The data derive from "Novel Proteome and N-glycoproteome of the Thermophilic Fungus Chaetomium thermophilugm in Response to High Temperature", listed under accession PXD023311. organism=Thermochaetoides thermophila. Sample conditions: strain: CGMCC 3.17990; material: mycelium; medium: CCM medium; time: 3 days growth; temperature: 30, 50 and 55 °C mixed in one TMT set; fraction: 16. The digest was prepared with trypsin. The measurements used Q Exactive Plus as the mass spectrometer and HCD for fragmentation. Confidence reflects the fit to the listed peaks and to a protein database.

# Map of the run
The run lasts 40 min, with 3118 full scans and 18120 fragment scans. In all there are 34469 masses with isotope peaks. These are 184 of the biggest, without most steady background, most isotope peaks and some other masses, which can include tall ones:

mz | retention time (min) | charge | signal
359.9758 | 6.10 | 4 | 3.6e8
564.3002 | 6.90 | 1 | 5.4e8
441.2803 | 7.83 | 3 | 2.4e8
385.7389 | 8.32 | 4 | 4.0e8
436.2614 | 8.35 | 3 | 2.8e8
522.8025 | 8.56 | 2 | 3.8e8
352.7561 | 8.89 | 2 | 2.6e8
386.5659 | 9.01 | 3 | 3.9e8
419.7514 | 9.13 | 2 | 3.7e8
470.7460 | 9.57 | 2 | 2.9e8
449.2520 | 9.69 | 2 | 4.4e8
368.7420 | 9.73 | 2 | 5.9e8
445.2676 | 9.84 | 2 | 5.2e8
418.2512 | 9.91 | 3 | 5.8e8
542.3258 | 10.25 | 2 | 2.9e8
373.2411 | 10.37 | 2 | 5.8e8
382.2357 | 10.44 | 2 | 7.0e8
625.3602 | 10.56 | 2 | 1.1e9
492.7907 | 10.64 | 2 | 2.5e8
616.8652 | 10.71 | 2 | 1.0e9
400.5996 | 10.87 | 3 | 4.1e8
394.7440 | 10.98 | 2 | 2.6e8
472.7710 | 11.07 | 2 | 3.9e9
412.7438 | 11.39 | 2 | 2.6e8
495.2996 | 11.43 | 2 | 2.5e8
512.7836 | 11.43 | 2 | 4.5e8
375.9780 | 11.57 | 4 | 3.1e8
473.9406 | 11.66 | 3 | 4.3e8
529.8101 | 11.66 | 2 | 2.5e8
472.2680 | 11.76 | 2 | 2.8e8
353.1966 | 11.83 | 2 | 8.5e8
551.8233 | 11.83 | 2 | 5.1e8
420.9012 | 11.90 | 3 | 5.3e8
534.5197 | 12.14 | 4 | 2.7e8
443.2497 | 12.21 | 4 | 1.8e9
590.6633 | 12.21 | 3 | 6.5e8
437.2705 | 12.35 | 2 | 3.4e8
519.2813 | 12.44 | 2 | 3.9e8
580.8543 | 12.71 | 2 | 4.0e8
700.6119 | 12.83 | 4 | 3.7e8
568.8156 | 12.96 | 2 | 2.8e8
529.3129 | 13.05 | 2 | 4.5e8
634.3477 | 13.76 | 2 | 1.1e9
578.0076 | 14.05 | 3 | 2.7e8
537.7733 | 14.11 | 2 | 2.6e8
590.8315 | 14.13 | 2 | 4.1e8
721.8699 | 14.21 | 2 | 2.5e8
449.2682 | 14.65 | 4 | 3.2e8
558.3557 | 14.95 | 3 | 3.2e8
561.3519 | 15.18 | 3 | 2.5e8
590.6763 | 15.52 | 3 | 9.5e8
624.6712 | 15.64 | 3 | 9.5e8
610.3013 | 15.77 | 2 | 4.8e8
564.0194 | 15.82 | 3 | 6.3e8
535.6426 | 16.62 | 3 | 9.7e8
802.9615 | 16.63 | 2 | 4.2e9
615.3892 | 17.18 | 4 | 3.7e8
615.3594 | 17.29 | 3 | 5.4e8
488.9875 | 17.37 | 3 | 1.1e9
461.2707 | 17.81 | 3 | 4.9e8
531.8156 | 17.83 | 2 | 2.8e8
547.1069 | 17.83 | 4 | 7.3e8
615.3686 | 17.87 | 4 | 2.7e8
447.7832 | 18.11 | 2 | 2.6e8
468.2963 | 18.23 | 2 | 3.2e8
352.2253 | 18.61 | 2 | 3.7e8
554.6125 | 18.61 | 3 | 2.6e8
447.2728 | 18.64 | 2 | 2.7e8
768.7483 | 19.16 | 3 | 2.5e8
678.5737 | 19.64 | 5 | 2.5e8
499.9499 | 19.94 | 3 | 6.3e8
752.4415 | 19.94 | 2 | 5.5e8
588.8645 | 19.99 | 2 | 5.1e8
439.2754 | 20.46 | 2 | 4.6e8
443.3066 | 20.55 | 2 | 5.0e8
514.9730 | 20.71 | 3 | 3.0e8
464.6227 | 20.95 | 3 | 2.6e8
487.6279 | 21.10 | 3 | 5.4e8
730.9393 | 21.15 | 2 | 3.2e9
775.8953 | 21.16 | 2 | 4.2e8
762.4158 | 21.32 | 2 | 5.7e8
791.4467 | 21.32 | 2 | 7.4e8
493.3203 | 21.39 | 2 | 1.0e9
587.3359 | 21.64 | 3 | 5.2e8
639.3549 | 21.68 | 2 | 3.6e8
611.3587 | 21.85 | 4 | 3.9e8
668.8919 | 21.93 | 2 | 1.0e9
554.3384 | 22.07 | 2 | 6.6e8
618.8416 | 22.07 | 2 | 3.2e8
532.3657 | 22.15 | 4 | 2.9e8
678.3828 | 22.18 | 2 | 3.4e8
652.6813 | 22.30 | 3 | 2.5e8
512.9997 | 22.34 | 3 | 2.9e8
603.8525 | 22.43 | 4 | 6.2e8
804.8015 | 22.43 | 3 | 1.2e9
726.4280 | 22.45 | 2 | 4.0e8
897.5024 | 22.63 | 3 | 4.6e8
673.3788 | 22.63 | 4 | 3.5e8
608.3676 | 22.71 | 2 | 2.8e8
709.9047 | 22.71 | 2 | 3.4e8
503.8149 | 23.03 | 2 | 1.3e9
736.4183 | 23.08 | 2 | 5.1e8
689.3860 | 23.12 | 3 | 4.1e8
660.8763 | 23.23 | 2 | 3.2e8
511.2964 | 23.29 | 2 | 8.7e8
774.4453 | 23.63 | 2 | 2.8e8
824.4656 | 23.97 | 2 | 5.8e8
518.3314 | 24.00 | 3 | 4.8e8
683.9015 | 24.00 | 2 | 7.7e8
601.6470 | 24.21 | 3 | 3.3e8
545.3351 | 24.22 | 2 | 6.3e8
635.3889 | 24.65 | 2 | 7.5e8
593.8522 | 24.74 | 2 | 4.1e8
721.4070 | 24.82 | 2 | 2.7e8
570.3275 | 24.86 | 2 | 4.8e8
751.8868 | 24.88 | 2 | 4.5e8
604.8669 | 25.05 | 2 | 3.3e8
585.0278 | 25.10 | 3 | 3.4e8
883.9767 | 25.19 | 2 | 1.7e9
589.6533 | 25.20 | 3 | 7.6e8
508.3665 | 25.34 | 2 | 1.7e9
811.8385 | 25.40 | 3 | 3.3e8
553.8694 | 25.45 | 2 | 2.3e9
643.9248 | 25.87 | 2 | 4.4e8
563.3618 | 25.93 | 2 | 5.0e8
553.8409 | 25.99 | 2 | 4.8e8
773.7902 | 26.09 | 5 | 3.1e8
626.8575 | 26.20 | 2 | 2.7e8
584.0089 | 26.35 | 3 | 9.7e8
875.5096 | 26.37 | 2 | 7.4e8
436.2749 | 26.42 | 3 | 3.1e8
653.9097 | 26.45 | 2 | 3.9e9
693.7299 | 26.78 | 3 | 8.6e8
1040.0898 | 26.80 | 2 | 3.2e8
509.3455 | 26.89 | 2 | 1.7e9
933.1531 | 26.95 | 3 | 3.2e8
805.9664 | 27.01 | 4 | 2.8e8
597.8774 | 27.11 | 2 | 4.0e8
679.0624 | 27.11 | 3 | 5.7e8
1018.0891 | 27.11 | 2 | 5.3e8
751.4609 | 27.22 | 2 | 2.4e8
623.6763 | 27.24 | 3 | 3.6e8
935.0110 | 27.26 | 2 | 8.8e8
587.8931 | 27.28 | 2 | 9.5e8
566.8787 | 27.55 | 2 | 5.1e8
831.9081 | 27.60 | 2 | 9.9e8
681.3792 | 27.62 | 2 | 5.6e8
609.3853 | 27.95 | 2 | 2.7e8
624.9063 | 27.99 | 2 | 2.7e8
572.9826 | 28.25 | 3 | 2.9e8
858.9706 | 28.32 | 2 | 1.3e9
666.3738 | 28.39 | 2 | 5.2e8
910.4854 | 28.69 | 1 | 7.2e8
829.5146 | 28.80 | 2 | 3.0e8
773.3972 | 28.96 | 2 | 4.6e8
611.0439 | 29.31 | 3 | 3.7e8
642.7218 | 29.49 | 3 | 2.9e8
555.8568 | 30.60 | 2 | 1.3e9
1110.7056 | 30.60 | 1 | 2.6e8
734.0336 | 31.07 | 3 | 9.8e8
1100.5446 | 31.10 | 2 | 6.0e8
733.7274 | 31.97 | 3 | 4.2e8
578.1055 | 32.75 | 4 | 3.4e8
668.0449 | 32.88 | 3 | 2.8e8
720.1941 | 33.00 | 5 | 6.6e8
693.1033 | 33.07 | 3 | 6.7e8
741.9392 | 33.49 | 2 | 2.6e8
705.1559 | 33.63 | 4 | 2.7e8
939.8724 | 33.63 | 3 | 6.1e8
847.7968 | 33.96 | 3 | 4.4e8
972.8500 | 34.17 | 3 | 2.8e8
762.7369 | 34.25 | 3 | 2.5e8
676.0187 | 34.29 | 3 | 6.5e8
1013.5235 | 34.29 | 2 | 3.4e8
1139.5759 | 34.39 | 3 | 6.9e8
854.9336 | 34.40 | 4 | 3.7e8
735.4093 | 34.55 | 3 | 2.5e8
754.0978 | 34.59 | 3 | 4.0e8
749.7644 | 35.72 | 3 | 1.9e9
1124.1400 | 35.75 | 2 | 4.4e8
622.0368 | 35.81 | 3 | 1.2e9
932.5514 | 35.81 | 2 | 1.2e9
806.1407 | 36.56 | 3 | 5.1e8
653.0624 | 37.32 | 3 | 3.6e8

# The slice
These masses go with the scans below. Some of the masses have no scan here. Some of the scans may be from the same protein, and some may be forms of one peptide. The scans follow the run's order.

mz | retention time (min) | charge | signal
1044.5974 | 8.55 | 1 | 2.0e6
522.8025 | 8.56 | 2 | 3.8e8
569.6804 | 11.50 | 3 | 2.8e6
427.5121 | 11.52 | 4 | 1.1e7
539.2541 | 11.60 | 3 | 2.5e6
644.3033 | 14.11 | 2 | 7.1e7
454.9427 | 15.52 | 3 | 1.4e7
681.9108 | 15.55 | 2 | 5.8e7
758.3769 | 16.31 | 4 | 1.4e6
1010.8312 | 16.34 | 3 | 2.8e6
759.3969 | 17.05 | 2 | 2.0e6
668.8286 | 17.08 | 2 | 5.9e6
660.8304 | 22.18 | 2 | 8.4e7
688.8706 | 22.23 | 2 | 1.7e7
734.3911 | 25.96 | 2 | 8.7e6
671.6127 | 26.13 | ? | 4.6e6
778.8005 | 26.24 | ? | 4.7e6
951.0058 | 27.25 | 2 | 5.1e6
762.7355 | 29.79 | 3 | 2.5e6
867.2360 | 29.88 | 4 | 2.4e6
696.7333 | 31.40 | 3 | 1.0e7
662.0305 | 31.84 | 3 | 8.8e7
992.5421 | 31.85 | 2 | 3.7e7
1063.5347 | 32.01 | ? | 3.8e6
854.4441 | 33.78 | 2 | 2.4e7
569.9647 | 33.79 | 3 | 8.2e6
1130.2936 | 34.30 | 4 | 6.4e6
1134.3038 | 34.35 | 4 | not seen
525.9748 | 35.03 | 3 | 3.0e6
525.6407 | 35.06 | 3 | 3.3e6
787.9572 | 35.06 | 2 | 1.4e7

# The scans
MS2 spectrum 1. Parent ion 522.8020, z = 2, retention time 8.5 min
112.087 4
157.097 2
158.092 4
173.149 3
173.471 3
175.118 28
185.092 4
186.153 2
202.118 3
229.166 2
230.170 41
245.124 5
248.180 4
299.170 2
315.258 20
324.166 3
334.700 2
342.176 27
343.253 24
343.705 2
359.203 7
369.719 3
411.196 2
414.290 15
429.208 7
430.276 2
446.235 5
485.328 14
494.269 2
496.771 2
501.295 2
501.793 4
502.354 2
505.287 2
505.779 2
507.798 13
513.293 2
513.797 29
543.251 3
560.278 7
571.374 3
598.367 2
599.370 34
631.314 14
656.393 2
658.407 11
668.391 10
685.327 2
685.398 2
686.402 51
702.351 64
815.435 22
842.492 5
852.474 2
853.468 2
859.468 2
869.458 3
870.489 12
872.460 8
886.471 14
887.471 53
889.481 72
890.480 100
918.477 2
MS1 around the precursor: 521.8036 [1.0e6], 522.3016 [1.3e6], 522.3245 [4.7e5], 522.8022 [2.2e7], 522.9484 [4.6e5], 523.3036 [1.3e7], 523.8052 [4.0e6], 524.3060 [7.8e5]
Call: (+229.16)-IAANSPSR
Confidence: confident
Alternatives: n/a
What each peak is:
112.087 → R-NH3 immonium
157.097 → internal-SP-CO
158.092 → y1-NH3
175.118 → y1
185.092 → internal-SP
230.170 → tag ion
245.124 → y2-NH3
315.258 → a1
342.176 → y3-NH3
343.253 → b1
359.203 → y3
414.290 → b2
429.208 → y4-NH3
446.235 → y4
485.328 → b3
513.797 → prec-H2O^2
543.251 → y5-NH3
560.278 → y5
571.374 → a4
599.370 → b4
631.314 → y6
658.407 → a5
668.391 → b5-H2O
685.327 → y7-NH3
686.402 → b5
702.351 → y7
842.492 → a7
852.474 → b7-H2O
853.468 → b7-NH3
870.489 → b7

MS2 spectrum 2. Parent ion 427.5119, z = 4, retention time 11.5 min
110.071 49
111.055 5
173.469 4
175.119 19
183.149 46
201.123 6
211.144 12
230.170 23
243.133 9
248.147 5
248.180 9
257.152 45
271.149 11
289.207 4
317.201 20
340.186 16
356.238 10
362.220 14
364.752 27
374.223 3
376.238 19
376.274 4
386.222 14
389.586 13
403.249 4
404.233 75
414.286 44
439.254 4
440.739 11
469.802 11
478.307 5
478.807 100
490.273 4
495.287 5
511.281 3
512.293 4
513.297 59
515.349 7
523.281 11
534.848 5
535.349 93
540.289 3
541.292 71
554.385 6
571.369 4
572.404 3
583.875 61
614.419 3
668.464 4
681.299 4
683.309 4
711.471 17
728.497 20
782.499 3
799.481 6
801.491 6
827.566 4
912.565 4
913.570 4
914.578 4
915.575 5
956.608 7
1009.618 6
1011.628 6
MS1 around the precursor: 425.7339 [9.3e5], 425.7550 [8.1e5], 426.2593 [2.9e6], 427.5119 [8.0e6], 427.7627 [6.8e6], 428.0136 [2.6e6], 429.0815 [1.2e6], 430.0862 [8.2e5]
Call: (+229.16)-SSHPIEVPVK(+229.16)R
Confidence: confident
Alternatives: n/a
What each peak is:
110.071 → H immonium
175.119 → y1
183.149 → internal-PI-CO
211.144 → internal-PI
230.170 → tag ion
243.133 → internal-IE
271.149 → b3^2
289.207 → a1
317.201 → b1
340.186 → internal-PIE
356.238 → y4-NH3^2
364.752 → y4^2
376.238 → a2
386.222 → b2-H2O
389.586 → y8^3
404.233 → b2
414.286 → y5^2
439.254 → internal-PIEV
440.739 → b6^2
469.802 → y6-H2O^2
478.807 → y6^2
490.273 → b7^2
513.297 → a3
515.349 → y2-NH3
523.281 → b3-H2O
535.349 → y7^2
541.292 → b3
554.385 → internal-PVK(+229.16)
583.875 → y8^2
614.419 → y3-NH3
711.471 → y4-NH3
728.497 → y4
827.566 → y5
956.608 → y6

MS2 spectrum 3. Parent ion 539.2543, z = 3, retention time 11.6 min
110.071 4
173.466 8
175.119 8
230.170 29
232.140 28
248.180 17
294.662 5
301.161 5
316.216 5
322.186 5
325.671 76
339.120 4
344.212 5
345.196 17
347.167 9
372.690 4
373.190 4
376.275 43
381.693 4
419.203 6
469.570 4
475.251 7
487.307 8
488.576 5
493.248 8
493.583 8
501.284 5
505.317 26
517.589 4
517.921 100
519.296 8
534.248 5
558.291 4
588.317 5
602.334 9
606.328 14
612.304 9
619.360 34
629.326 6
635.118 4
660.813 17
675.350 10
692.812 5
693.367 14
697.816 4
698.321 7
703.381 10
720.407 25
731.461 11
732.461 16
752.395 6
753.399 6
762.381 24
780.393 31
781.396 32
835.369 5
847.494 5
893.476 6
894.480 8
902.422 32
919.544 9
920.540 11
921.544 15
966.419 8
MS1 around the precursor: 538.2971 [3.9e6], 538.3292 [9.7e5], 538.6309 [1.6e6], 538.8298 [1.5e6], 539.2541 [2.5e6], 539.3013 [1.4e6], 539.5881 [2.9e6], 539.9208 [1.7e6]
Call: (+229.16)-NMM(+15.99)AASDFRN(+0.98)GR
Confidence: fairly confident
Alternatives: n/a
What each peak is:
175.119 → y1
230.170 → tag ion
232.140 → y2
316.216 → a1
325.671 → y5^2
344.212 → b1
347.167 → y3
475.251 → b2
517.921 → prec-CH4SO^3
558.291 → b3-CH4SO
629.326 → b4-CH4SO
692.812 → b10^2
835.369 → y7-NH3
902.422 → b7-CH4SO
966.419 → b7

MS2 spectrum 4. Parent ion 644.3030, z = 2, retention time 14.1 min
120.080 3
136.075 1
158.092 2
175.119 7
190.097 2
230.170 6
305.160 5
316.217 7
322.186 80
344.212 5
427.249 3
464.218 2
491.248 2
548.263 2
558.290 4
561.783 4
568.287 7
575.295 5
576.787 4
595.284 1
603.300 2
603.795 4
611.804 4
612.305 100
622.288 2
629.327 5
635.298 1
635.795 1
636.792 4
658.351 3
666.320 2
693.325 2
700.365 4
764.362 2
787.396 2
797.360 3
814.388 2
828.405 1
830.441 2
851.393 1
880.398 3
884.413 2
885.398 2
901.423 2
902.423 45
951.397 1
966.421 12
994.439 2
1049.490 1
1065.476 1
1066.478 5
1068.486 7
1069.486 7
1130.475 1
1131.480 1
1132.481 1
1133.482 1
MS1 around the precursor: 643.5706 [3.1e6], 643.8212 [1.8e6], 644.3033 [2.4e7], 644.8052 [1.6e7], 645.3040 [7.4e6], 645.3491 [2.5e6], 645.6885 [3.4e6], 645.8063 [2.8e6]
Against scan 3, this peptide measures about 328.15 Da lighter. Shared peaks include that scan's b1, b7 and y1.
Call: (+229.16)-NM(+15.99)MAASDFR
Confidence: confident
Alternatives: n/a
What each peak is:
120.080 → F immonium
158.092 → y1-NH3
175.119 → y1
230.170 → tag ion
305.160 → y2-NH3
316.217 → a1
322.186 → y2
344.212 → b1
427.249 → b2-CH4SO
491.248 → b2
558.290 → b3-CH4SO
595.284 → y5
612.305 → prec-CH4SO^2
622.288 → b3
629.327 → b4-CH4SO
635.298 → prec-H2O^2
635.795 → prec-NH3^2
666.320 → y6
693.325 → b4
700.365 → b5-CH4SO
764.362 → b5
787.396 → b6-CH4SO
797.360 → y7
851.393 → b6
880.398 → y8-CH4SO
902.423 → b7-CH4SO
966.421 → b7
1049.490 → b8-CH4SO

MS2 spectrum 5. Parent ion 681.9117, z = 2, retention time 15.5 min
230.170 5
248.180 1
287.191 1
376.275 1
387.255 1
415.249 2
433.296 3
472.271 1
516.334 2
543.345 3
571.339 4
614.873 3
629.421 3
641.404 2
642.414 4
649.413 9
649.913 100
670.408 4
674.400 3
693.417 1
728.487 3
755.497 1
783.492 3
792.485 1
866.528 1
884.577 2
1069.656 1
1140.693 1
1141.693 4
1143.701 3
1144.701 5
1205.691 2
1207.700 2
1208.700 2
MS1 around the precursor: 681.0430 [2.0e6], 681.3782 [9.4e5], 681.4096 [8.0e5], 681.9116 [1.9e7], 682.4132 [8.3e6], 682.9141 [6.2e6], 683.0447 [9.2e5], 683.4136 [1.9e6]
Call: (+229.16)-GQGVVLM(+15.99)GK(+229.16)
Confidence: fairly confident
Alternatives: n/a
What each peak is:
230.170 → tag ion
287.191 → b1
376.275 → y1
387.255 → a2
415.249 → b2
433.296 → y2
472.271 → b3
516.334 → y3-CH4SO
543.345 → a4
571.339 → b4
629.421 → y4-CH4SO
642.414 → a5
649.913 → prec-CH4SO^2
670.408 → b5
693.417 → y4
728.487 → y5-CH4SO
755.497 → a6
783.492 → b6
792.485 → y5
866.528 → b7-CH4SO
884.577 → y7-CH4SO

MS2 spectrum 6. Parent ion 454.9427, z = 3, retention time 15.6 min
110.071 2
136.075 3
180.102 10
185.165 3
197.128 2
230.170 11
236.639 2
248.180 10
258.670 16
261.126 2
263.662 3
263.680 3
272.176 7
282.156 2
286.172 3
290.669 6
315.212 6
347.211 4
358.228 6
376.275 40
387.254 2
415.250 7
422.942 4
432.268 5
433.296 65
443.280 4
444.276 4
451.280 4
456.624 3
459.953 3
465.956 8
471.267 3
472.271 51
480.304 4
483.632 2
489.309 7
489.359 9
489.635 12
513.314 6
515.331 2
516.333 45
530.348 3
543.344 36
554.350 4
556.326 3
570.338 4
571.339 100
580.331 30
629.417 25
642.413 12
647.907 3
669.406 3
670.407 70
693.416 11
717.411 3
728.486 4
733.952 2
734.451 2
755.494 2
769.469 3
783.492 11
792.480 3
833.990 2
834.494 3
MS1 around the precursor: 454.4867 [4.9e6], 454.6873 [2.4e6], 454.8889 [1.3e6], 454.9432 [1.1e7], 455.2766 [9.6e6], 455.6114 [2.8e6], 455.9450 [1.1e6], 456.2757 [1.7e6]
Same neutral mass as scan 5, in a different charge state and at about the same time. Shared peaks include scan 5's b3, b4, b5, b6, y1, y2, y4 and y5.
Call: (+229.16)-GQGVVLM(+15.99)GK(+229.16)
Confidence: confident
Alternatives: n/a
What each peak is:
230.170 → tag ion
258.670 → y3-CH4SO^2
261.126 → internal-LM(+15.99)
282.156 → y3-NH3^2
290.669 → y3^2
315.212 → y4-CH4SO^2
347.211 → y4^2
376.275 → y1
387.254 → a2
415.250 → b2
433.296 → y2
444.276 → a3
472.271 → b3
516.333 → y3-CH4SO
543.344 → a4
571.339 → b4
580.331 → y3
629.417 → y4-CH4SO
642.413 → a5
670.407 → b5
693.416 → y4
728.486 → y5-CH4SO
755.494 → a6
783.492 → b6
792.480 → y5

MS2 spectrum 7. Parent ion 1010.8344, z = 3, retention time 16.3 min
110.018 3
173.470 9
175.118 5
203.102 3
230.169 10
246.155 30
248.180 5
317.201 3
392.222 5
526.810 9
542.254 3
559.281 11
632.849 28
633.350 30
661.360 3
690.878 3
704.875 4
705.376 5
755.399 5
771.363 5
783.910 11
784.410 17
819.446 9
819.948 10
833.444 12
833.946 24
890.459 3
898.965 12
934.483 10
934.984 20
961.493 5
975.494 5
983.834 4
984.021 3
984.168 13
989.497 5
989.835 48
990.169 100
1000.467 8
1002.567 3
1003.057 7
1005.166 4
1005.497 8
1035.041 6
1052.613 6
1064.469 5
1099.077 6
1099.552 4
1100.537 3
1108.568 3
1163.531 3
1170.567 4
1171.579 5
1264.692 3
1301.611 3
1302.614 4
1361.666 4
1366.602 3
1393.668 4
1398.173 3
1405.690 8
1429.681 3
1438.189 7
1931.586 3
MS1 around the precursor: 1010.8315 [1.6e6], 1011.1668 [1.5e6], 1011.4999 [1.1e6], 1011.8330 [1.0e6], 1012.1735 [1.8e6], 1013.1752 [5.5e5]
Call: (+229.16)-STYK(+229.16)NPDGSTGVMAVTQM(+15.99)EPTDAR
Confidence: confident
Alternatives: n/a
What each peak is:
175.118 → y1
230.169 → tag ion
246.155 → y2
317.201 → b1
526.810 → b5^2
542.254 → y5-NH3
559.281 → y5
632.849 → b7^2
633.350 → b7^2 isotope
661.360 → b8^2
704.875 → b9^2
705.376 → b9^2 isotope
755.399 → b10^2
771.363 → y7-CH4SO
783.910 → b11^2
784.410 → b11^2 isotope
833.444 → b12^2
890.459 → b13-NH3^2
898.965 → b13^2
934.483 → b14^2
934.984 → b14^2 isotope
984.021 → b15^2
989.497 → prec-CH4SO^3
1000.467 → y9-CH4SO
1005.166 → prec-NH3^3
1005.497 → prec-NH3^3 isotope
1052.613 → b5
1064.469 → y9
1163.531 → y10
1170.567 → y11-CH4SO
1264.692 → b7
1301.611 → y12-CH4SO
1302.614 → y12-CH4SO isotope

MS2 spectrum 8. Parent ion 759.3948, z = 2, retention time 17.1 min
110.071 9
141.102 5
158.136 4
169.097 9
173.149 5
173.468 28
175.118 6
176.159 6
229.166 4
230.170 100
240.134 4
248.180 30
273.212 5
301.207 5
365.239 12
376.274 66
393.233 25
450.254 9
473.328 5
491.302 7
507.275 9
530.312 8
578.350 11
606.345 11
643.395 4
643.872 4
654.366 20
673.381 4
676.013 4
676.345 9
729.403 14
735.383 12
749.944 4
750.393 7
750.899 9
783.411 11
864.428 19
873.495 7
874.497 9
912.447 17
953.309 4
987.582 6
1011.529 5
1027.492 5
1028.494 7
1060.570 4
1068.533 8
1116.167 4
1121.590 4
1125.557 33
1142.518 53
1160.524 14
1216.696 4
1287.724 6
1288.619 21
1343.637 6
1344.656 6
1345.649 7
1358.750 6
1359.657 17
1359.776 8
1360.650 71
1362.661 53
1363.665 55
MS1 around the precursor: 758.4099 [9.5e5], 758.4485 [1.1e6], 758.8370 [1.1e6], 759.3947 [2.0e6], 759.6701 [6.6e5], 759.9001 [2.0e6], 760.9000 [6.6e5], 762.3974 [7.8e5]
Call: (+229.16)-YGGVEEYDK(+229.16)
Confidence: confident
Alternatives: n/a
What each peak is:
230.170 → tag ion
365.239 → a1
376.274 → y1
393.233 → b1
450.254 → b2
491.302 → y2
507.275 → b3
578.350 → a4
606.345 → b4
654.366 → y3
735.383 → b5
750.393 → prec-H2O^2
750.899 → prec-H2O^2 isotope
783.411 → y4
864.428 → b6
912.447 → y5
1011.529 → y6
1027.492 → b7
1068.533 → y7
1125.557 → y8
1142.518 → b8

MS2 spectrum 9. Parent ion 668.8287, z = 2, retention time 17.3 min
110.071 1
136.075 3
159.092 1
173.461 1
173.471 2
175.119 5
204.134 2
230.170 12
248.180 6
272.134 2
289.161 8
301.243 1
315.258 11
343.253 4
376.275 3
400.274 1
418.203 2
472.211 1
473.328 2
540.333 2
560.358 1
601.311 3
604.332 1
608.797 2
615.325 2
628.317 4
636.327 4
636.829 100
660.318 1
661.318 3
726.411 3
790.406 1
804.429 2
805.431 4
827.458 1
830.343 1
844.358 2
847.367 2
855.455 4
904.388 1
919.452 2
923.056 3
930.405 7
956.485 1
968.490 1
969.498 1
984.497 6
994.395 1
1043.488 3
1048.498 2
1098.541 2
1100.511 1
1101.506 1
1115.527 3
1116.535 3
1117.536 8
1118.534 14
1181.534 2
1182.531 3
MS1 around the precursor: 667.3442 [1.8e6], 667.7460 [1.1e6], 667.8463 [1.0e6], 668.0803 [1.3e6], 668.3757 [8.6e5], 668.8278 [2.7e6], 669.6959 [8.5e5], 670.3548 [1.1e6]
Call: (+229.16)-IM(+15.99)NWEENR
Confidence: fairly confident
Alternatives: n/a
What each peak is:
159.092 → W immonium
175.119 → y1
230.170 → tag ion
272.134 → y2-NH3
289.161 → y2
315.258 → a1
343.253 → b1
418.203 → y3
540.333 → b3-CH4SO
604.332 → b3
636.829 → prec-CH4SO^2
660.318 → prec-NH3^2
726.411 → b4-CH4SO
790.406 → b4
830.343 → y6-NH3
847.367 → y6
855.455 → b5-CH4SO
919.452 → b5
930.405 → y7-CH4SO
984.497 → b6-CH4SO
994.395 → y7
1048.498 → b6
1098.541 → b7-CH4SO

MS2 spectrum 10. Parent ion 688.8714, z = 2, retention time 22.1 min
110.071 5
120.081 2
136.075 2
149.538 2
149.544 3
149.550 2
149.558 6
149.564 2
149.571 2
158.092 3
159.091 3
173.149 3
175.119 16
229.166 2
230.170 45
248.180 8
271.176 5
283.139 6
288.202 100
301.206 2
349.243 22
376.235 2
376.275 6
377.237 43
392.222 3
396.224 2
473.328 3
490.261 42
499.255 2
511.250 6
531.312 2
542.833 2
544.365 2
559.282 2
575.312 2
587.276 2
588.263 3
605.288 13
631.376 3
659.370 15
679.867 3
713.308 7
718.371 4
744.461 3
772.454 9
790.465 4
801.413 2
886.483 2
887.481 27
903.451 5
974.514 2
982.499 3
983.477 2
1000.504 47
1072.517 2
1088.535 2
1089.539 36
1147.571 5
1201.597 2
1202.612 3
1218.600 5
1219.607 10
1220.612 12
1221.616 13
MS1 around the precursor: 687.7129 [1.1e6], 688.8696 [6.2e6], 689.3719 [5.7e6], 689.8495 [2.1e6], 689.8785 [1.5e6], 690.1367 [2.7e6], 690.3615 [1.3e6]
Call: (+229.16)-FPGQLN(+0.98)SDLR
Confidence: confident
Alternatives: n/a
What each peak is:
120.081 → F immonium
158.092 → y1-NH3
175.119 → y1
230.170 → tag ion
271.176 → y2-NH3
283.139 → internal-PGQ
288.202 → y2
349.243 → a1
377.237 → b1
396.224 → internal-PGQL
490.261 → y4
511.250 → internal-PGQLN(+0.98)
531.312 → b3
587.276 → y5-H2O
588.263 → y5-NH3
605.288 → y5
631.376 → a4
659.370 → b4
679.867 → prec-H2O^2
718.371 → y6
744.461 → a5
772.454 → b5
887.481 → b6
903.451 → y8
974.514 → b7
982.499 → y9-H2O
983.477 → y9-NH3
1000.504 → y9
1072.517 → b8-NH3
1089.539 → b8

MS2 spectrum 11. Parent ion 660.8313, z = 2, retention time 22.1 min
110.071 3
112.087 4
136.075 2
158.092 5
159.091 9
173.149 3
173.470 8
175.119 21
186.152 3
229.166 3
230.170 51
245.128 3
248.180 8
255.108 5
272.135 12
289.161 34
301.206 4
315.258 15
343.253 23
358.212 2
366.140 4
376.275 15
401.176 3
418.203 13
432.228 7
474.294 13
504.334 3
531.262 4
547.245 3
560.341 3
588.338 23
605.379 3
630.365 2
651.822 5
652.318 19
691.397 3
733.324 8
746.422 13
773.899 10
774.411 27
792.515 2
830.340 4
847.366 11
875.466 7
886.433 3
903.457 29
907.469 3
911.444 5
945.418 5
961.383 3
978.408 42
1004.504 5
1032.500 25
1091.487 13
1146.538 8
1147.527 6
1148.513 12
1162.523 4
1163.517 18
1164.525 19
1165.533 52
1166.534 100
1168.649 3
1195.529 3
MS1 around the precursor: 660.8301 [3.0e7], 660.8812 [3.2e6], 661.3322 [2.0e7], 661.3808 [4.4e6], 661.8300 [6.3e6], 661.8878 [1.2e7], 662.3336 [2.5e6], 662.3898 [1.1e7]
Relative to scan 9, this peptide measures about 15.99 Da lighter. The peaks in common include that scan's b1, y1, y2, y3 and y6. Shifted by that mass: scan 9's b3 to 588.338, b4 to 774.411, b5 to 903.457, b6 to 1032.500, y7 to 978.408.
Call: (+229.16)-IMNWEENR
Confidence: confident
Alternatives: n/a
What each peak is:
112.087 → R-NH3 immonium
158.092 → y1-NH3
159.091 → W immonium
175.119 → y1
230.170 → tag ion
272.135 → y2-NH3
289.161 → y2
315.258 → a1
343.253 → b1
401.176 → y3-NH3
418.203 → y3
474.294 → b2
547.245 → y4
560.341 → a3
588.338 → b3
651.822 → prec-H2O^2
652.318 → prec-NH3^2
733.324 → y5
746.422 → a4
774.411 → b4
830.340 → y6-NH3
847.366 → y6
875.466 → a5
886.433 → b5-NH3
903.457 → b5
961.383 → y7-NH3
978.408 → y7
1004.504 → a6
1032.500 → b6
1146.538 → b7

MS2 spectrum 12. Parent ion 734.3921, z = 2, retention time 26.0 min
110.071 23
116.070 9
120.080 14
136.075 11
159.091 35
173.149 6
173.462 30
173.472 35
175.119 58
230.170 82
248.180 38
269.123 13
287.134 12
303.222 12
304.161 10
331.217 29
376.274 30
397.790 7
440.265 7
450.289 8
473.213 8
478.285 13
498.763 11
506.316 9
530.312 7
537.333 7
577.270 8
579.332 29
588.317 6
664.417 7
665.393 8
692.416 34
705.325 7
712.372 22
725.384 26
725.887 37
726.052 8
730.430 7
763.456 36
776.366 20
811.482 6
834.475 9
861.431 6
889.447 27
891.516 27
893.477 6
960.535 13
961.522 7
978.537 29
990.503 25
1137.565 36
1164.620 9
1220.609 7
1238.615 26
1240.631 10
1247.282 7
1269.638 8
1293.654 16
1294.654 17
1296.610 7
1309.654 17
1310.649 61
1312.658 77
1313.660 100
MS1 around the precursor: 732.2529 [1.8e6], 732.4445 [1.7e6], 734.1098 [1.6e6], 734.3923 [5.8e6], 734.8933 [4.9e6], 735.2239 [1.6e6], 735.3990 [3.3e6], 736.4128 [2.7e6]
Call: (+229.16)-TFTLAQSWER
Confidence: confident
Alternatives: n/a
What each peak is:
120.080 → F immonium
159.091 → W immonium
175.119 → y1
230.170 → tag ion
287.134 → y2-NH3
303.222 → a1
304.161 → y2
331.217 → b1
450.289 → a2
473.213 → y3-NH3
478.285 → b2
577.270 → y4
579.332 → b3
664.417 → a4
692.416 → b4
705.325 → y5
725.384 → prec-H2O^2
725.887 → prec-H2O^2 isotope
763.456 → b5
776.366 → y6
889.447 → y7
891.516 → b6
960.535 → b7-H2O
961.522 → b7-NH3
978.537 → b7
990.503 → y8
1137.565 → y9
1164.620 → b8
1293.654 → b9
1294.654 → b9 isotope

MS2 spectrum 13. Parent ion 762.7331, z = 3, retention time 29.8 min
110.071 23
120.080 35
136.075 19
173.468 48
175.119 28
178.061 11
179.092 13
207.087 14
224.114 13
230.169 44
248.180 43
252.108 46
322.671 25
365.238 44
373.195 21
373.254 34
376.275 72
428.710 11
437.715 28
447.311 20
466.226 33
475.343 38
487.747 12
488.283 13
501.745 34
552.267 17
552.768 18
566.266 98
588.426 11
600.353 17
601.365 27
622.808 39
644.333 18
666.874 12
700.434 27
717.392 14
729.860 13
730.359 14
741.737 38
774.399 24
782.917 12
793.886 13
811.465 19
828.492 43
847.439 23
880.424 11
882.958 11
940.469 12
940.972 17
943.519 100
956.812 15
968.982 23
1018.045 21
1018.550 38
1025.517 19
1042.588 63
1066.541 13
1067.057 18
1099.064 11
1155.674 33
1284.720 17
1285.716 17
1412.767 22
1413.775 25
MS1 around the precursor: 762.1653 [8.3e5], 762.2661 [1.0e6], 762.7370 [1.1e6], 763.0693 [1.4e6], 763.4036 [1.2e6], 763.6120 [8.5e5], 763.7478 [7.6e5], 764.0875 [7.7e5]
Call: (+229.16)-GH(+57.02)YTEGAELVDQVLDVVR
Confidence: leaning
Alternatives: n/a
What each peak is:
110.071 → H immonium
136.075 → Y immonium
175.119 → y1
230.169 → tag ion
322.671 → b3^2
373.195 → b4^2
373.254 → y3
428.710 → b5-H2O^2
437.715 → b5^2
466.226 → b6^2
488.283 → y4
501.745 → b7^2
566.266 → b8^2
601.365 → y5
622.808 → b9^2
644.333 → b3
700.434 → y6
729.860 → b11^2
730.359 → b11^2 isotope
793.886 → b12^2
811.465 → y7-NH3
828.492 → y7
943.519 → y8
1042.588 → y9
1155.674 → y10
1284.720 → y11
1285.716 → y11 isotope
1412.767 → y13
1413.775 → y13 isotope

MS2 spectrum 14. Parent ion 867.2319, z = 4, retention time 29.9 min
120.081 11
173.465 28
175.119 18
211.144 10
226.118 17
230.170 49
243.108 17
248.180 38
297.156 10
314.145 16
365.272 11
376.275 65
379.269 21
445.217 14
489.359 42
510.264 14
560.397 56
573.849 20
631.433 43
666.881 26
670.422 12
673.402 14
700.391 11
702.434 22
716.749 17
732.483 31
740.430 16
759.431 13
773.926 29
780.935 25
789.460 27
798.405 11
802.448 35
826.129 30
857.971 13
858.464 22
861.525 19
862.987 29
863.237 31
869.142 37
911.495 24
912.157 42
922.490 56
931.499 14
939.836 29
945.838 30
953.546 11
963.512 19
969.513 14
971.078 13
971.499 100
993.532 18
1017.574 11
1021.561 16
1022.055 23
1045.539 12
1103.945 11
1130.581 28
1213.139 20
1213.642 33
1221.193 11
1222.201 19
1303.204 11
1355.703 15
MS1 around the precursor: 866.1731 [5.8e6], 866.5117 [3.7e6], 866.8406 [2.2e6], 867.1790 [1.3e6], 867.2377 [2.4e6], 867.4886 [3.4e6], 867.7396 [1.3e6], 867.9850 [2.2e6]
Call: (+229.16)-GK(+229.16)IPYEADLDK(+229.16)VMAGEAEETAAIK(+229.16)
Confidence: fairly confident
Alternatives: n/a
What each peak is:
211.144 → internal-IP
230.170 → tag ion
376.275 → y1
379.269 → b3^2
489.359 → y2
560.397 → y3
573.849 → b6^2
631.433 → y4
666.881 → b8^2
716.749 → b13^3
732.483 → y5
740.430 → b14^3
759.431 → b15^3
780.935 → b10^2
802.448 → b16^3
826.129 → b17^3
861.525 → y6
862.987 → prec-NH3^4
863.237 → prec-NH3^4 isotope
869.142 → b18^3
912.157 → b19^3
945.838 → b20^3
953.546 → y14^2
969.513 → b21^3
1303.204 → b18^2

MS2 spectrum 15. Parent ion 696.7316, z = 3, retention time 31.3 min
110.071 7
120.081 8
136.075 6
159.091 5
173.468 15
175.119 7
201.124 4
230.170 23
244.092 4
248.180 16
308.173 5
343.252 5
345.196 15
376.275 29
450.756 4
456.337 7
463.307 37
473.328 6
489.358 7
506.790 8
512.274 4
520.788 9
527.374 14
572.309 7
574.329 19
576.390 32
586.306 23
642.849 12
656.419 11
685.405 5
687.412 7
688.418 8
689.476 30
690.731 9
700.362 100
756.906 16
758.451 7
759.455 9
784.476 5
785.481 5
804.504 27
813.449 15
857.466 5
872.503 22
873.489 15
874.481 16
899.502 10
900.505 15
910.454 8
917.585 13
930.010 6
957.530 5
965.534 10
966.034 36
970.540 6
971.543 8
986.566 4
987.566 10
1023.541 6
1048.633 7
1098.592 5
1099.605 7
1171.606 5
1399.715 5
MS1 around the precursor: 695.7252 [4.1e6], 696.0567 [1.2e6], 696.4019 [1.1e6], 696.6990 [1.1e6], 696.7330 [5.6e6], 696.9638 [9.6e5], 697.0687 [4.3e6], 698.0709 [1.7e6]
Call: (+229.16)-DNRPSQLMIDILSK(+229.16)
Confidence: confident
Alternatives: n/a
What each peak is:
201.124 → internal-LS
230.170 → tag ion
308.173 → b3^2
345.196 → b1
376.275 → y1
463.307 → y2
512.274 → b7-NH3^2
520.788 → b7^2
576.390 → y3
586.306 → b8^2
642.849 → b9^2
689.476 → y4
690.731 → prec-H2O^3
700.362 → b10^2
756.906 → b11^2
804.504 → y5
813.449 → b12^2
872.503 → y13^2
910.454 → b6-NH3
917.585 → y6
1023.541 → b7-NH3
1048.633 → y7
1171.606 → b8
1399.715 → b10

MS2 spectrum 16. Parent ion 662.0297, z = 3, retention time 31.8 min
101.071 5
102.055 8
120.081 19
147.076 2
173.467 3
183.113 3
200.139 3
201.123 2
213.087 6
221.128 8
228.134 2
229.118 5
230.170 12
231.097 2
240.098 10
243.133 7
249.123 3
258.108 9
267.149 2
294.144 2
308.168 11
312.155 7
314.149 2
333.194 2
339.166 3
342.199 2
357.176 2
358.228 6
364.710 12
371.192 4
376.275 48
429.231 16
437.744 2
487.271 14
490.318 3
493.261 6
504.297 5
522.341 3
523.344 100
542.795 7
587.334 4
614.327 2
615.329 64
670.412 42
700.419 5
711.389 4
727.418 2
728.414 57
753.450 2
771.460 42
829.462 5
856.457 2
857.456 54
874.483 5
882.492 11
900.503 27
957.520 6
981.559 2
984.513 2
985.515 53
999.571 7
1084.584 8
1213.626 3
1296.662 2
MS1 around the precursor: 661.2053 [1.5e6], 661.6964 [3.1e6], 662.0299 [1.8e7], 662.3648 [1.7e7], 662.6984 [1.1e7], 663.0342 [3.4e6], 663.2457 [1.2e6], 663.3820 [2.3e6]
Call: (+229.16)-QEQLEQVETFFK(+229.16)
Confidence: confident
Alternatives: n/a
What each peak is:
101.071 → Q immonium
102.055 → E immonium
120.081 → F immonium
200.139 → internal-QV-CO
201.123 → internal-VE-CO
213.087 → internal-ET-H2O
221.128 → internal-TF-CO
228.134 → internal-QV
229.118 → internal-VE
230.170 → tag ion
231.097 → internal-ET
240.098 → internal-EQ-H2O
243.133 → internal-LE
249.123 → internal-TF
258.108 → internal-EQ
339.166 → internal-EQV-H2O
357.176 → internal-EQV
358.228 → b1
371.192 → internal-EQL
376.275 → y1
487.271 → b2
523.344 → y2
587.334 → a3
615.329 → b3
670.412 → y3
700.419 → a4
711.389 → b4-NH3
728.414 → b4
753.450 → y4-H2O
771.460 → y4
829.462 → a5
857.456 → b5
882.492 → y5-H2O
900.503 → y5
957.520 → a6
981.559 → y6-H2O
985.515 → b6
999.571 → y6
1084.584 → b7
1213.626 → b8
1296.662 → b9-H2O

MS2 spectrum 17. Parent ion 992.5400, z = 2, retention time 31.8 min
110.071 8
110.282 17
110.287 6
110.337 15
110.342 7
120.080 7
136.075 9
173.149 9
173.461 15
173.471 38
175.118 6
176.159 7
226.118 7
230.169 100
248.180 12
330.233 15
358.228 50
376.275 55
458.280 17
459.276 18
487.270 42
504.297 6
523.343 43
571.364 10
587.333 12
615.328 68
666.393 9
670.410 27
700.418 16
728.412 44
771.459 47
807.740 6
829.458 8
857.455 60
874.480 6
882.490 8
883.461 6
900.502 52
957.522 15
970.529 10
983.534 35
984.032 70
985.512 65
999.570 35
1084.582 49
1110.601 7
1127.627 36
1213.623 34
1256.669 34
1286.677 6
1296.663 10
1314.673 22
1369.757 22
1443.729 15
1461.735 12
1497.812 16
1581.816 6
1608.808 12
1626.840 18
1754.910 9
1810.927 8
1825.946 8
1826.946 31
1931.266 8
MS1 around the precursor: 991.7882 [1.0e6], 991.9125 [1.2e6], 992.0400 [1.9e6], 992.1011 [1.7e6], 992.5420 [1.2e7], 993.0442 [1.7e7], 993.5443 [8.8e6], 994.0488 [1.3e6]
Same neutral mass as scan 16, in a different charge state and at about the same time. The peaks in common include that scan's b7, b8, y1, y2, y3, y4, y5 and y6.
Call: (+229.16)-QEQLEQVETFFK(+229.16)
Confidence: confident
Alternatives: n/a
What each peak is:
120.080 → F immonium
230.169 → tag ion
330.233 → a1
358.228 → b1
376.275 → y1
459.276 → a2
487.270 → b2
523.343 → y2
587.333 → a3
615.328 → b3
670.410 → y3
700.418 → a4
728.412 → b4
771.459 → y4
829.458 → a5
857.455 → b5
882.490 → y5-H2O
900.502 → y5
957.522 → a6
983.534 → prec-H2O^2
984.032 → prec-NH3^2
985.512 → b6
999.570 → y6
1084.582 → b7
1110.601 → y7-NH3
1127.627 → y7
1213.623 → b8
1256.669 → y8
1286.677 → a9
1296.663 → b9-H2O
1314.673 → b9
1369.757 → y9
1443.729 → b10-H2O
1461.735 → b10
1497.812 → y10
1608.808 → b11
1626.840 → y11

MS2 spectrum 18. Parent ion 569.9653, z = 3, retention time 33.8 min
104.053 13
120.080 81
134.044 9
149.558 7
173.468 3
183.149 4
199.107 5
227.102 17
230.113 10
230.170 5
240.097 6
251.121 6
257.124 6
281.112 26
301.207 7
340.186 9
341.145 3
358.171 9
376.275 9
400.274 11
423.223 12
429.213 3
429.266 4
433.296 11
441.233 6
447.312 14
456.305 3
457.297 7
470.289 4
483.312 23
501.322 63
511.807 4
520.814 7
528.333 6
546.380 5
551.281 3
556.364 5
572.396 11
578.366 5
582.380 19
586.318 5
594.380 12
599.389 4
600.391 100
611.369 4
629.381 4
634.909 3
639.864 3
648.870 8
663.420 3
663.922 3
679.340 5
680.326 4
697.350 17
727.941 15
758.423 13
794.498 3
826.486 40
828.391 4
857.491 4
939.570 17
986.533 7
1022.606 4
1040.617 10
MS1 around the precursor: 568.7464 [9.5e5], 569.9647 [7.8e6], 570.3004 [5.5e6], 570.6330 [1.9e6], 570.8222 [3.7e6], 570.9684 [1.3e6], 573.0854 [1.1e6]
Call: (+229.16)-AVTVPELTQQMFD
Confidence: confident
Alternatives: n/a
What each peak is:
104.053 → M immonium
120.080 → F immonium
134.044 → y1
199.107 → internal-PE-CO
227.102 → internal-PE
230.113 → internal-TQ
230.170 → tag ion
257.124 → internal-QQ
281.112 → y2
301.207 → b1
340.186 → internal-PEL
358.171 → internal-TQQ
400.274 → b2
441.233 → internal-PELT
483.312 → b3-H2O
501.322 → b3
572.396 → a4
582.380 → b4-H2O
600.391 → b4
697.350 → internal-PELTQQ
826.486 → b6
939.570 → b7
1022.606 → b8-H2O
1040.617 → b8

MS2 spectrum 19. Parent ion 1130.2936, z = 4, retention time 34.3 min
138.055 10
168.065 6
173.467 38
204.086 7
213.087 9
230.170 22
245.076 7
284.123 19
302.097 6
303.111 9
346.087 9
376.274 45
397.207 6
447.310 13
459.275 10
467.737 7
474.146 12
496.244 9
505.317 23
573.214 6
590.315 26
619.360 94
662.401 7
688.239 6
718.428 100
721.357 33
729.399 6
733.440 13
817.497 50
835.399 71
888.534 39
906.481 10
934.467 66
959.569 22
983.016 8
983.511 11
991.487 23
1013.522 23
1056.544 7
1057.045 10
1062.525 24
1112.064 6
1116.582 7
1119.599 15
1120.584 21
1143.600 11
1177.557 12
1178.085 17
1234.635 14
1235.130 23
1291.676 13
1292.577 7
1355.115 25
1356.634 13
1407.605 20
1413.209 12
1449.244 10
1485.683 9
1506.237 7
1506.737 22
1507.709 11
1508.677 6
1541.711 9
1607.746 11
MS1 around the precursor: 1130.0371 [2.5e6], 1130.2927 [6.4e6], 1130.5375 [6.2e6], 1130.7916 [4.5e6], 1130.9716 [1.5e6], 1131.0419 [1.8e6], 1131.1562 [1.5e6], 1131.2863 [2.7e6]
Call: (+229.16)-GATMMNVGADDDVDADELLDQFRPYLMGQC(+57.02)AAVVNEK(+229.16) at M+1
Confidence: confident
Alternatives: n/a
What each peak is:
230.170 → tag ion
245.076 → internal-DE
302.097 → internal-ADD
303.111 → internal-C(+57.02)AA
346.087 → internal-DDD
376.274 → y1
459.275 → b3
505.317 → y2
590.315 → b4
619.360 → y3
718.428 → y4
721.357 → b5
817.497 → y5
835.399 → b6
888.534 → y6
934.467 → b7
959.569 → y7
983.016 → y15^2
983.511 → y15^2 isotope
991.487 → b8
1056.544 → y16^2
1057.045 → y16^2 isotope
1062.525 → b9
1112.064 → y17-NH3^2
1119.599 → y8
1120.584 → y17^2
1177.557 → b10
1178.085 → y18^2
1234.635 → y19^2
1235.130 → y19^2 isotope
1292.577 → b11
1355.115 → b23^2
1407.605 → b12
1413.209 → y22^2
1506.237 → y24^2
1506.737 → y24^2 isotope
1541.711 → b26^2

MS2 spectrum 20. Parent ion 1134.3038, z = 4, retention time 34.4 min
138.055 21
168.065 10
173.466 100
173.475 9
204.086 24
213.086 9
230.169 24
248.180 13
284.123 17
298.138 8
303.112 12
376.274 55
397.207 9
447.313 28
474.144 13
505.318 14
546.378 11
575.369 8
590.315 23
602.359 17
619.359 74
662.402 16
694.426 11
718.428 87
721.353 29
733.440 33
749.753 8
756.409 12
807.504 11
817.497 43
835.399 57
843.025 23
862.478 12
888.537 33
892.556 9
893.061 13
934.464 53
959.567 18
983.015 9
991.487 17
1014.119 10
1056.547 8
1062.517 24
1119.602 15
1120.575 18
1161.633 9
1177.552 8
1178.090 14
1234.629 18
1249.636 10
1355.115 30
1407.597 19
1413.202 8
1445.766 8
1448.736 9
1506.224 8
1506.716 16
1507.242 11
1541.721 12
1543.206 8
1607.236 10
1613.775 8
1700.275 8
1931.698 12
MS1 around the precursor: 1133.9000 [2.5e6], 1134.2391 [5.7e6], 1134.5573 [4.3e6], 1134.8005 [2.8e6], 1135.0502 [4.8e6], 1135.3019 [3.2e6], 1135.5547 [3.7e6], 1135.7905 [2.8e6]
Call: (+229.16)-GATMMNVGADDDVDADELLDQFRPYLM(+15.99)GQC(+57.02)AAVVNEK(+229.16) at M+1
Confidence: fairly confident
Alternatives: n/a
What each peak is:
230.169 → tag ion
303.112 → internal-C(+57.02)AA
376.274 → y1
505.318 → y2
590.315 → b4
619.359 → y3
718.428 → y4
721.353 → b5
817.497 → y5
835.399 → b6
888.537 → y6
934.464 → b7
959.567 → y7
991.487 → b8
1062.517 → b9
1119.602 → y8
1177.552 → b10
1355.115 → b23^2
1407.597 → b12
1541.721 → b26^2

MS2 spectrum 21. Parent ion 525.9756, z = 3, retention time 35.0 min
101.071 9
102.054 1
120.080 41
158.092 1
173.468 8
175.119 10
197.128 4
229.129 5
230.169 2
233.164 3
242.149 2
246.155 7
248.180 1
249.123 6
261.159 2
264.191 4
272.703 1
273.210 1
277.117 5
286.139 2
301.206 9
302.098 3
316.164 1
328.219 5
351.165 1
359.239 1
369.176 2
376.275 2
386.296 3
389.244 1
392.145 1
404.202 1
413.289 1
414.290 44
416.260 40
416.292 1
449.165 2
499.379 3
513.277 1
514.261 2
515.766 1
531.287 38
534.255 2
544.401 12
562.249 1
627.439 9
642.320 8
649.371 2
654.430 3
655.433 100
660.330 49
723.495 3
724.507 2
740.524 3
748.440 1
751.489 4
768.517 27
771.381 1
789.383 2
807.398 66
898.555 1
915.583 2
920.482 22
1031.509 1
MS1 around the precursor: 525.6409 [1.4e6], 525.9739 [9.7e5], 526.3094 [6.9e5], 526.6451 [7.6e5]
Call: (+229.16)-ALLQIFEDGIAR at M+1
Confidence: confident
Alternatives: n/a
What each peak is:
101.071 → Q immonium
102.054 → E immonium
120.080 → F immonium
158.092 → y1-NH3
175.119 → y1
229.129 → y2-NH3
230.169 → tag ion
233.164 → internal-IF-CO
242.149 → internal-LQ
246.155 → y2
249.123 → internal-FE-CO
261.159 → internal-IF
273.210 → a1
277.117 → internal-FE
286.139 → internal-DGI
301.206 → b1
302.098 → internal-EDG
359.239 → y3
386.296 → a2
392.145 → internal-FED
404.202 → y7^2
414.290 → b2
416.260 → y4
449.165 → internal-FEDG
499.379 → a3
513.277 → y5-H2O
514.261 → y5-NH3
515.766 → y9-H2O^2
531.287 → y5
627.439 → a4
642.320 → y6-H2O
655.433 → b4
660.330 → y6
740.524 → a5
751.489 → b5-NH3
768.517 → b5
789.383 → y7-H2O
807.398 → y7
898.555 → b6-NH3
915.583 → b6
920.482 → y8
1031.509 → y9-NH3

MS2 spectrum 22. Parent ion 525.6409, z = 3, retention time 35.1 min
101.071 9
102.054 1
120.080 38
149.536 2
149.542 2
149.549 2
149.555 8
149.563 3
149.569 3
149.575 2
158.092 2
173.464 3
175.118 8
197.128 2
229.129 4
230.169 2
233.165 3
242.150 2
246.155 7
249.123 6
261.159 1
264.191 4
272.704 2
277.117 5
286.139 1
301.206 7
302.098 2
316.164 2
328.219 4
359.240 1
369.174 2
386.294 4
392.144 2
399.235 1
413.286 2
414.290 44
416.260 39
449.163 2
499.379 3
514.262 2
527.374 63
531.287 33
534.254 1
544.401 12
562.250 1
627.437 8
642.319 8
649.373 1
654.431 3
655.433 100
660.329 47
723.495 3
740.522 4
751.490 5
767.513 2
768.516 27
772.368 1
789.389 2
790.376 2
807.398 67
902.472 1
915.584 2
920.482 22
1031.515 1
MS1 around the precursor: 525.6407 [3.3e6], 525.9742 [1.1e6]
Call: (+229.16)-ALLQIFEDGIAR
Confidence: confident
Alternatives: n/a
What each peak is:
101.071 → Q immonium
102.054 → E immonium
120.080 → F immonium
158.092 → y1-NH3
175.118 → y1
229.129 → y2-NH3
230.169 → tag ion
233.165 → internal-IF-CO
242.150 → internal-LQ
246.155 → y2
249.123 → internal-FE-CO
261.159 → internal-IF
277.117 → internal-FE
286.139 → internal-DGI
301.206 → b1
302.098 → internal-EDG
359.240 → y3
386.294 → a2
392.144 → internal-FED
399.235 → y4-NH3
414.290 → b2
416.260 → y4
449.163 → internal-FEDG
499.379 → a3
514.262 → y5-NH3
527.374 → b3
531.287 → y5
627.437 → a4
642.319 → y6-H2O
655.433 → b4
660.329 → y6
740.522 → a5
751.490 → b5-NH3
768.516 → b5
789.389 → y7-H2O
790.376 → y7-NH3
807.398 → y7
902.472 → y8-H2O
915.584 → b6
920.482 → y8
1031.515 → y9-NH3

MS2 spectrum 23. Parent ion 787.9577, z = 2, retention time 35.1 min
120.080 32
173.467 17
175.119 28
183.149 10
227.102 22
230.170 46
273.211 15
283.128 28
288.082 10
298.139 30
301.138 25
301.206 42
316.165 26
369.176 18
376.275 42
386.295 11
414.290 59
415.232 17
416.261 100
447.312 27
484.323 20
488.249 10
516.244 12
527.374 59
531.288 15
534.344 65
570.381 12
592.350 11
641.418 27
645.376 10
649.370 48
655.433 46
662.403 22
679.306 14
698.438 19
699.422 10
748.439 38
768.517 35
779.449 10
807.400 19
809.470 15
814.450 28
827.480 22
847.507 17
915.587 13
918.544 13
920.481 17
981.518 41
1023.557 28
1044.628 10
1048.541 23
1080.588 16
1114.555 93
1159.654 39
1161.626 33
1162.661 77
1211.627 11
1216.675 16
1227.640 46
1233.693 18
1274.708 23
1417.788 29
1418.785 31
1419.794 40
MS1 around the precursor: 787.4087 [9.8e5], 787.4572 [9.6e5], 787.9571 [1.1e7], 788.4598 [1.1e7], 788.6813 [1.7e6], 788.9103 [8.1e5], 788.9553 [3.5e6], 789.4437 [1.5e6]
The same neutral mass as scan 22, in a different charge state and at about the same time. Shared peaks include that scan's b4, b5, b6, y1, y4, y5, y7 and y8.
Call: (+229.16)-ALLQIFEDGIAR
Confidence: confident
Alternatives: n/a
What each peak is:
120.080 → F immonium
175.119 → y1
230.170 → tag ion
273.211 → a1
301.206 → b1
386.295 → a2
414.290 → b2
416.261 → y4
527.374 → b3
531.288 → y5
655.433 → b4
768.517 → b5
779.449 → prec-NH3^2
807.400 → y7
915.587 → b6
920.481 → y8
1044.628 → b7
1048.541 → y9
1159.654 → b8
1161.626 → y10
1216.675 → b9
1274.708 → y11

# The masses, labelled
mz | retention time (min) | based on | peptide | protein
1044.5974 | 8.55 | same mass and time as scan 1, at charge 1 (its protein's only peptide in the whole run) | (+229.16)-IAANSPSR | 40S ribosomal protein S7 (G0S8C4) (rests on one peptide)
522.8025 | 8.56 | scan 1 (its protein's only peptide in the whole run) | (+229.16)-IAANSPSR | 40S ribosomal protein S7 (G0S8C4) (rests on one peptide)
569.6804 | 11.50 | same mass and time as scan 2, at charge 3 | (+229.16)-SSHPIEVPVK(+229.16)R | Aminopeptidase (G0SGR7)
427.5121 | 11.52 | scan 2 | (+229.16)-SSHPIEVPVK(+229.16)R | Aminopeptidase (G0SGR7)
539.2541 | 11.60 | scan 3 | (+229.16)-NMM(+15.99)AASDFRN(+0.98)GR | Tubulin beta chain (G0SA54)
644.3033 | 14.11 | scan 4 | (+229.16)-NM(+15.99)MAASDFR | Tubulin beta chain (G0SA54)
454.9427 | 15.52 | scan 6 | (+229.16)-GQGVVLM(+15.99)GK(+229.16) | 60S acidic ribosomal protein P0 (G0SGP3)
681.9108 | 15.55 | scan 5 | (+229.16)-GQGVVLM(+15.99)GK(+229.16) | 60S acidic ribosomal protein P0 (G0SGP3)
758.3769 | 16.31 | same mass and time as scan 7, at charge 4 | (+229.16)-STYK(+229.16)NPDGSTGVMAVTQM(+15.99)EPTDAR | Aminopeptidase (G0SGR7)
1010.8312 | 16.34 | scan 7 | (+229.16)-STYK(+229.16)NPDGSTGVMAVTQM(+15.99)EPTDAR | Aminopeptidase (G0SGR7)
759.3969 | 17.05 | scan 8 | (+229.16)-YGGVEEYDK(+229.16) | Aminopeptidase (G0SGR7)
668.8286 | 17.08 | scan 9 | (+229.16)-IM(+15.99)NWEENR | 2-nitropropane dioxygenase-like protein (G0S8M6)
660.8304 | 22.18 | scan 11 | (+229.16)-IMNWEENR | 2-nitropropane dioxygenase-like protein (G0S8M6)
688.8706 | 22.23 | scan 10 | (+229.16)-FPGQLN(+0.98)SDLR | Tubulin beta chain (G0SA54)
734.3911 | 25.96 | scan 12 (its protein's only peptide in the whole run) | (+229.16)-TFTLAQSWER | Phenylacetyl-CoA ligase-like protein (G0RZZ9) (rests on one peptide)
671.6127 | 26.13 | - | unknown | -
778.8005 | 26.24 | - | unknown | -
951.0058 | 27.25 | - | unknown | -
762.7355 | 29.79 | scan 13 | (+229.16)-GH(+57.02)YTEGAELVDQVLDVVR (uncertain) | Tubulin beta chain (G0SA54), if the peptide is right
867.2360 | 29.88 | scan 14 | (+229.16)-GK(+229.16)IPYEADLDK(+229.16)VMAGEAEETAAIK(+229.16) | 2-nitropropane dioxygenase-like protein (G0S8M6)
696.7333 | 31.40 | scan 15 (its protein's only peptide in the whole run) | (+229.16)-DNRPSQLMIDILSK(+229.16) | Carbamoyl phosphate synthase arginine-specific small chain (G0S6C8) (rests on one peptide)
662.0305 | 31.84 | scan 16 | (+229.16)-QEQLEQVETFFK(+229.16) | Aminopeptidase (G0SGR7)
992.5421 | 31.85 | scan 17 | (+229.16)-QEQLEQVETFFK(+229.16) | Aminopeptidase (G0SGR7)
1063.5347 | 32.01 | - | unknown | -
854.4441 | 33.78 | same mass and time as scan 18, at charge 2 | (+229.16)-AVTVPELTQQMFD | Tubulin beta chain (G0SA54)
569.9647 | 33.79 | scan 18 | (+229.16)-AVTVPELTQQMFD | Tubulin beta chain (G0SA54)
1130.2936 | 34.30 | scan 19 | (+229.16)-GATMMNVGADDDVDADELLDQFRPYLMGQC(+57.02)AAVVNEK(+229.16) at M+1 | 2-nitropropane dioxygenase-like protein (G0S8M6)
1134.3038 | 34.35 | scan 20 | (+229.16)-GATMMNVGADDDVDADELLDQFRPYLM(+15.99)GQC(+57.02)AAVVNEK(+229.16) at M+1 | 2-nitropropane dioxygenase-like protein (G0S8M6)
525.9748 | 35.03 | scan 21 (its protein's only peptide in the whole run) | (+229.16)-ALLQIFEDGIAR at M+1 | NUP133 (rests on one peptide)
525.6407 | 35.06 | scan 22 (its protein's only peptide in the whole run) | (+229.16)-ALLQIFEDGIAR | NUP133 (rests on one peptide)
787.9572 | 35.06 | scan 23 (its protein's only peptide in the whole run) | (+229.16)-ALLQIFEDGIAR | NUP133 (rests on one peptide)

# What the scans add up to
- Scans 2, 7, 8, 16 and 17: 4 peptides of Aminopeptidase (CTHT_0067310, G0SGR7, Chaetomium thermophilum). These scans cover residues 131-154, 387-397, 723-731 and 831-842 of its 885 residues.
- Scans 3, 4, 10 and 18: 4 peptides of Tubulin beta chain (CTHT_0041050, G0SA54, Chaetomium thermophilum). These scans cover residues 242-251, 283-295 and 298-309 of its 447 residues. Scan 13 may belong here too.
- Scans 9, 11, 14, 19 and 20: 3 peptides of 2-nitropropane dioxygenase-like protein (CTHT_0038630, G0S8M6, Chaetomium thermophilum). These scans cover residues 271-278 and 289-349 of its 382 residues.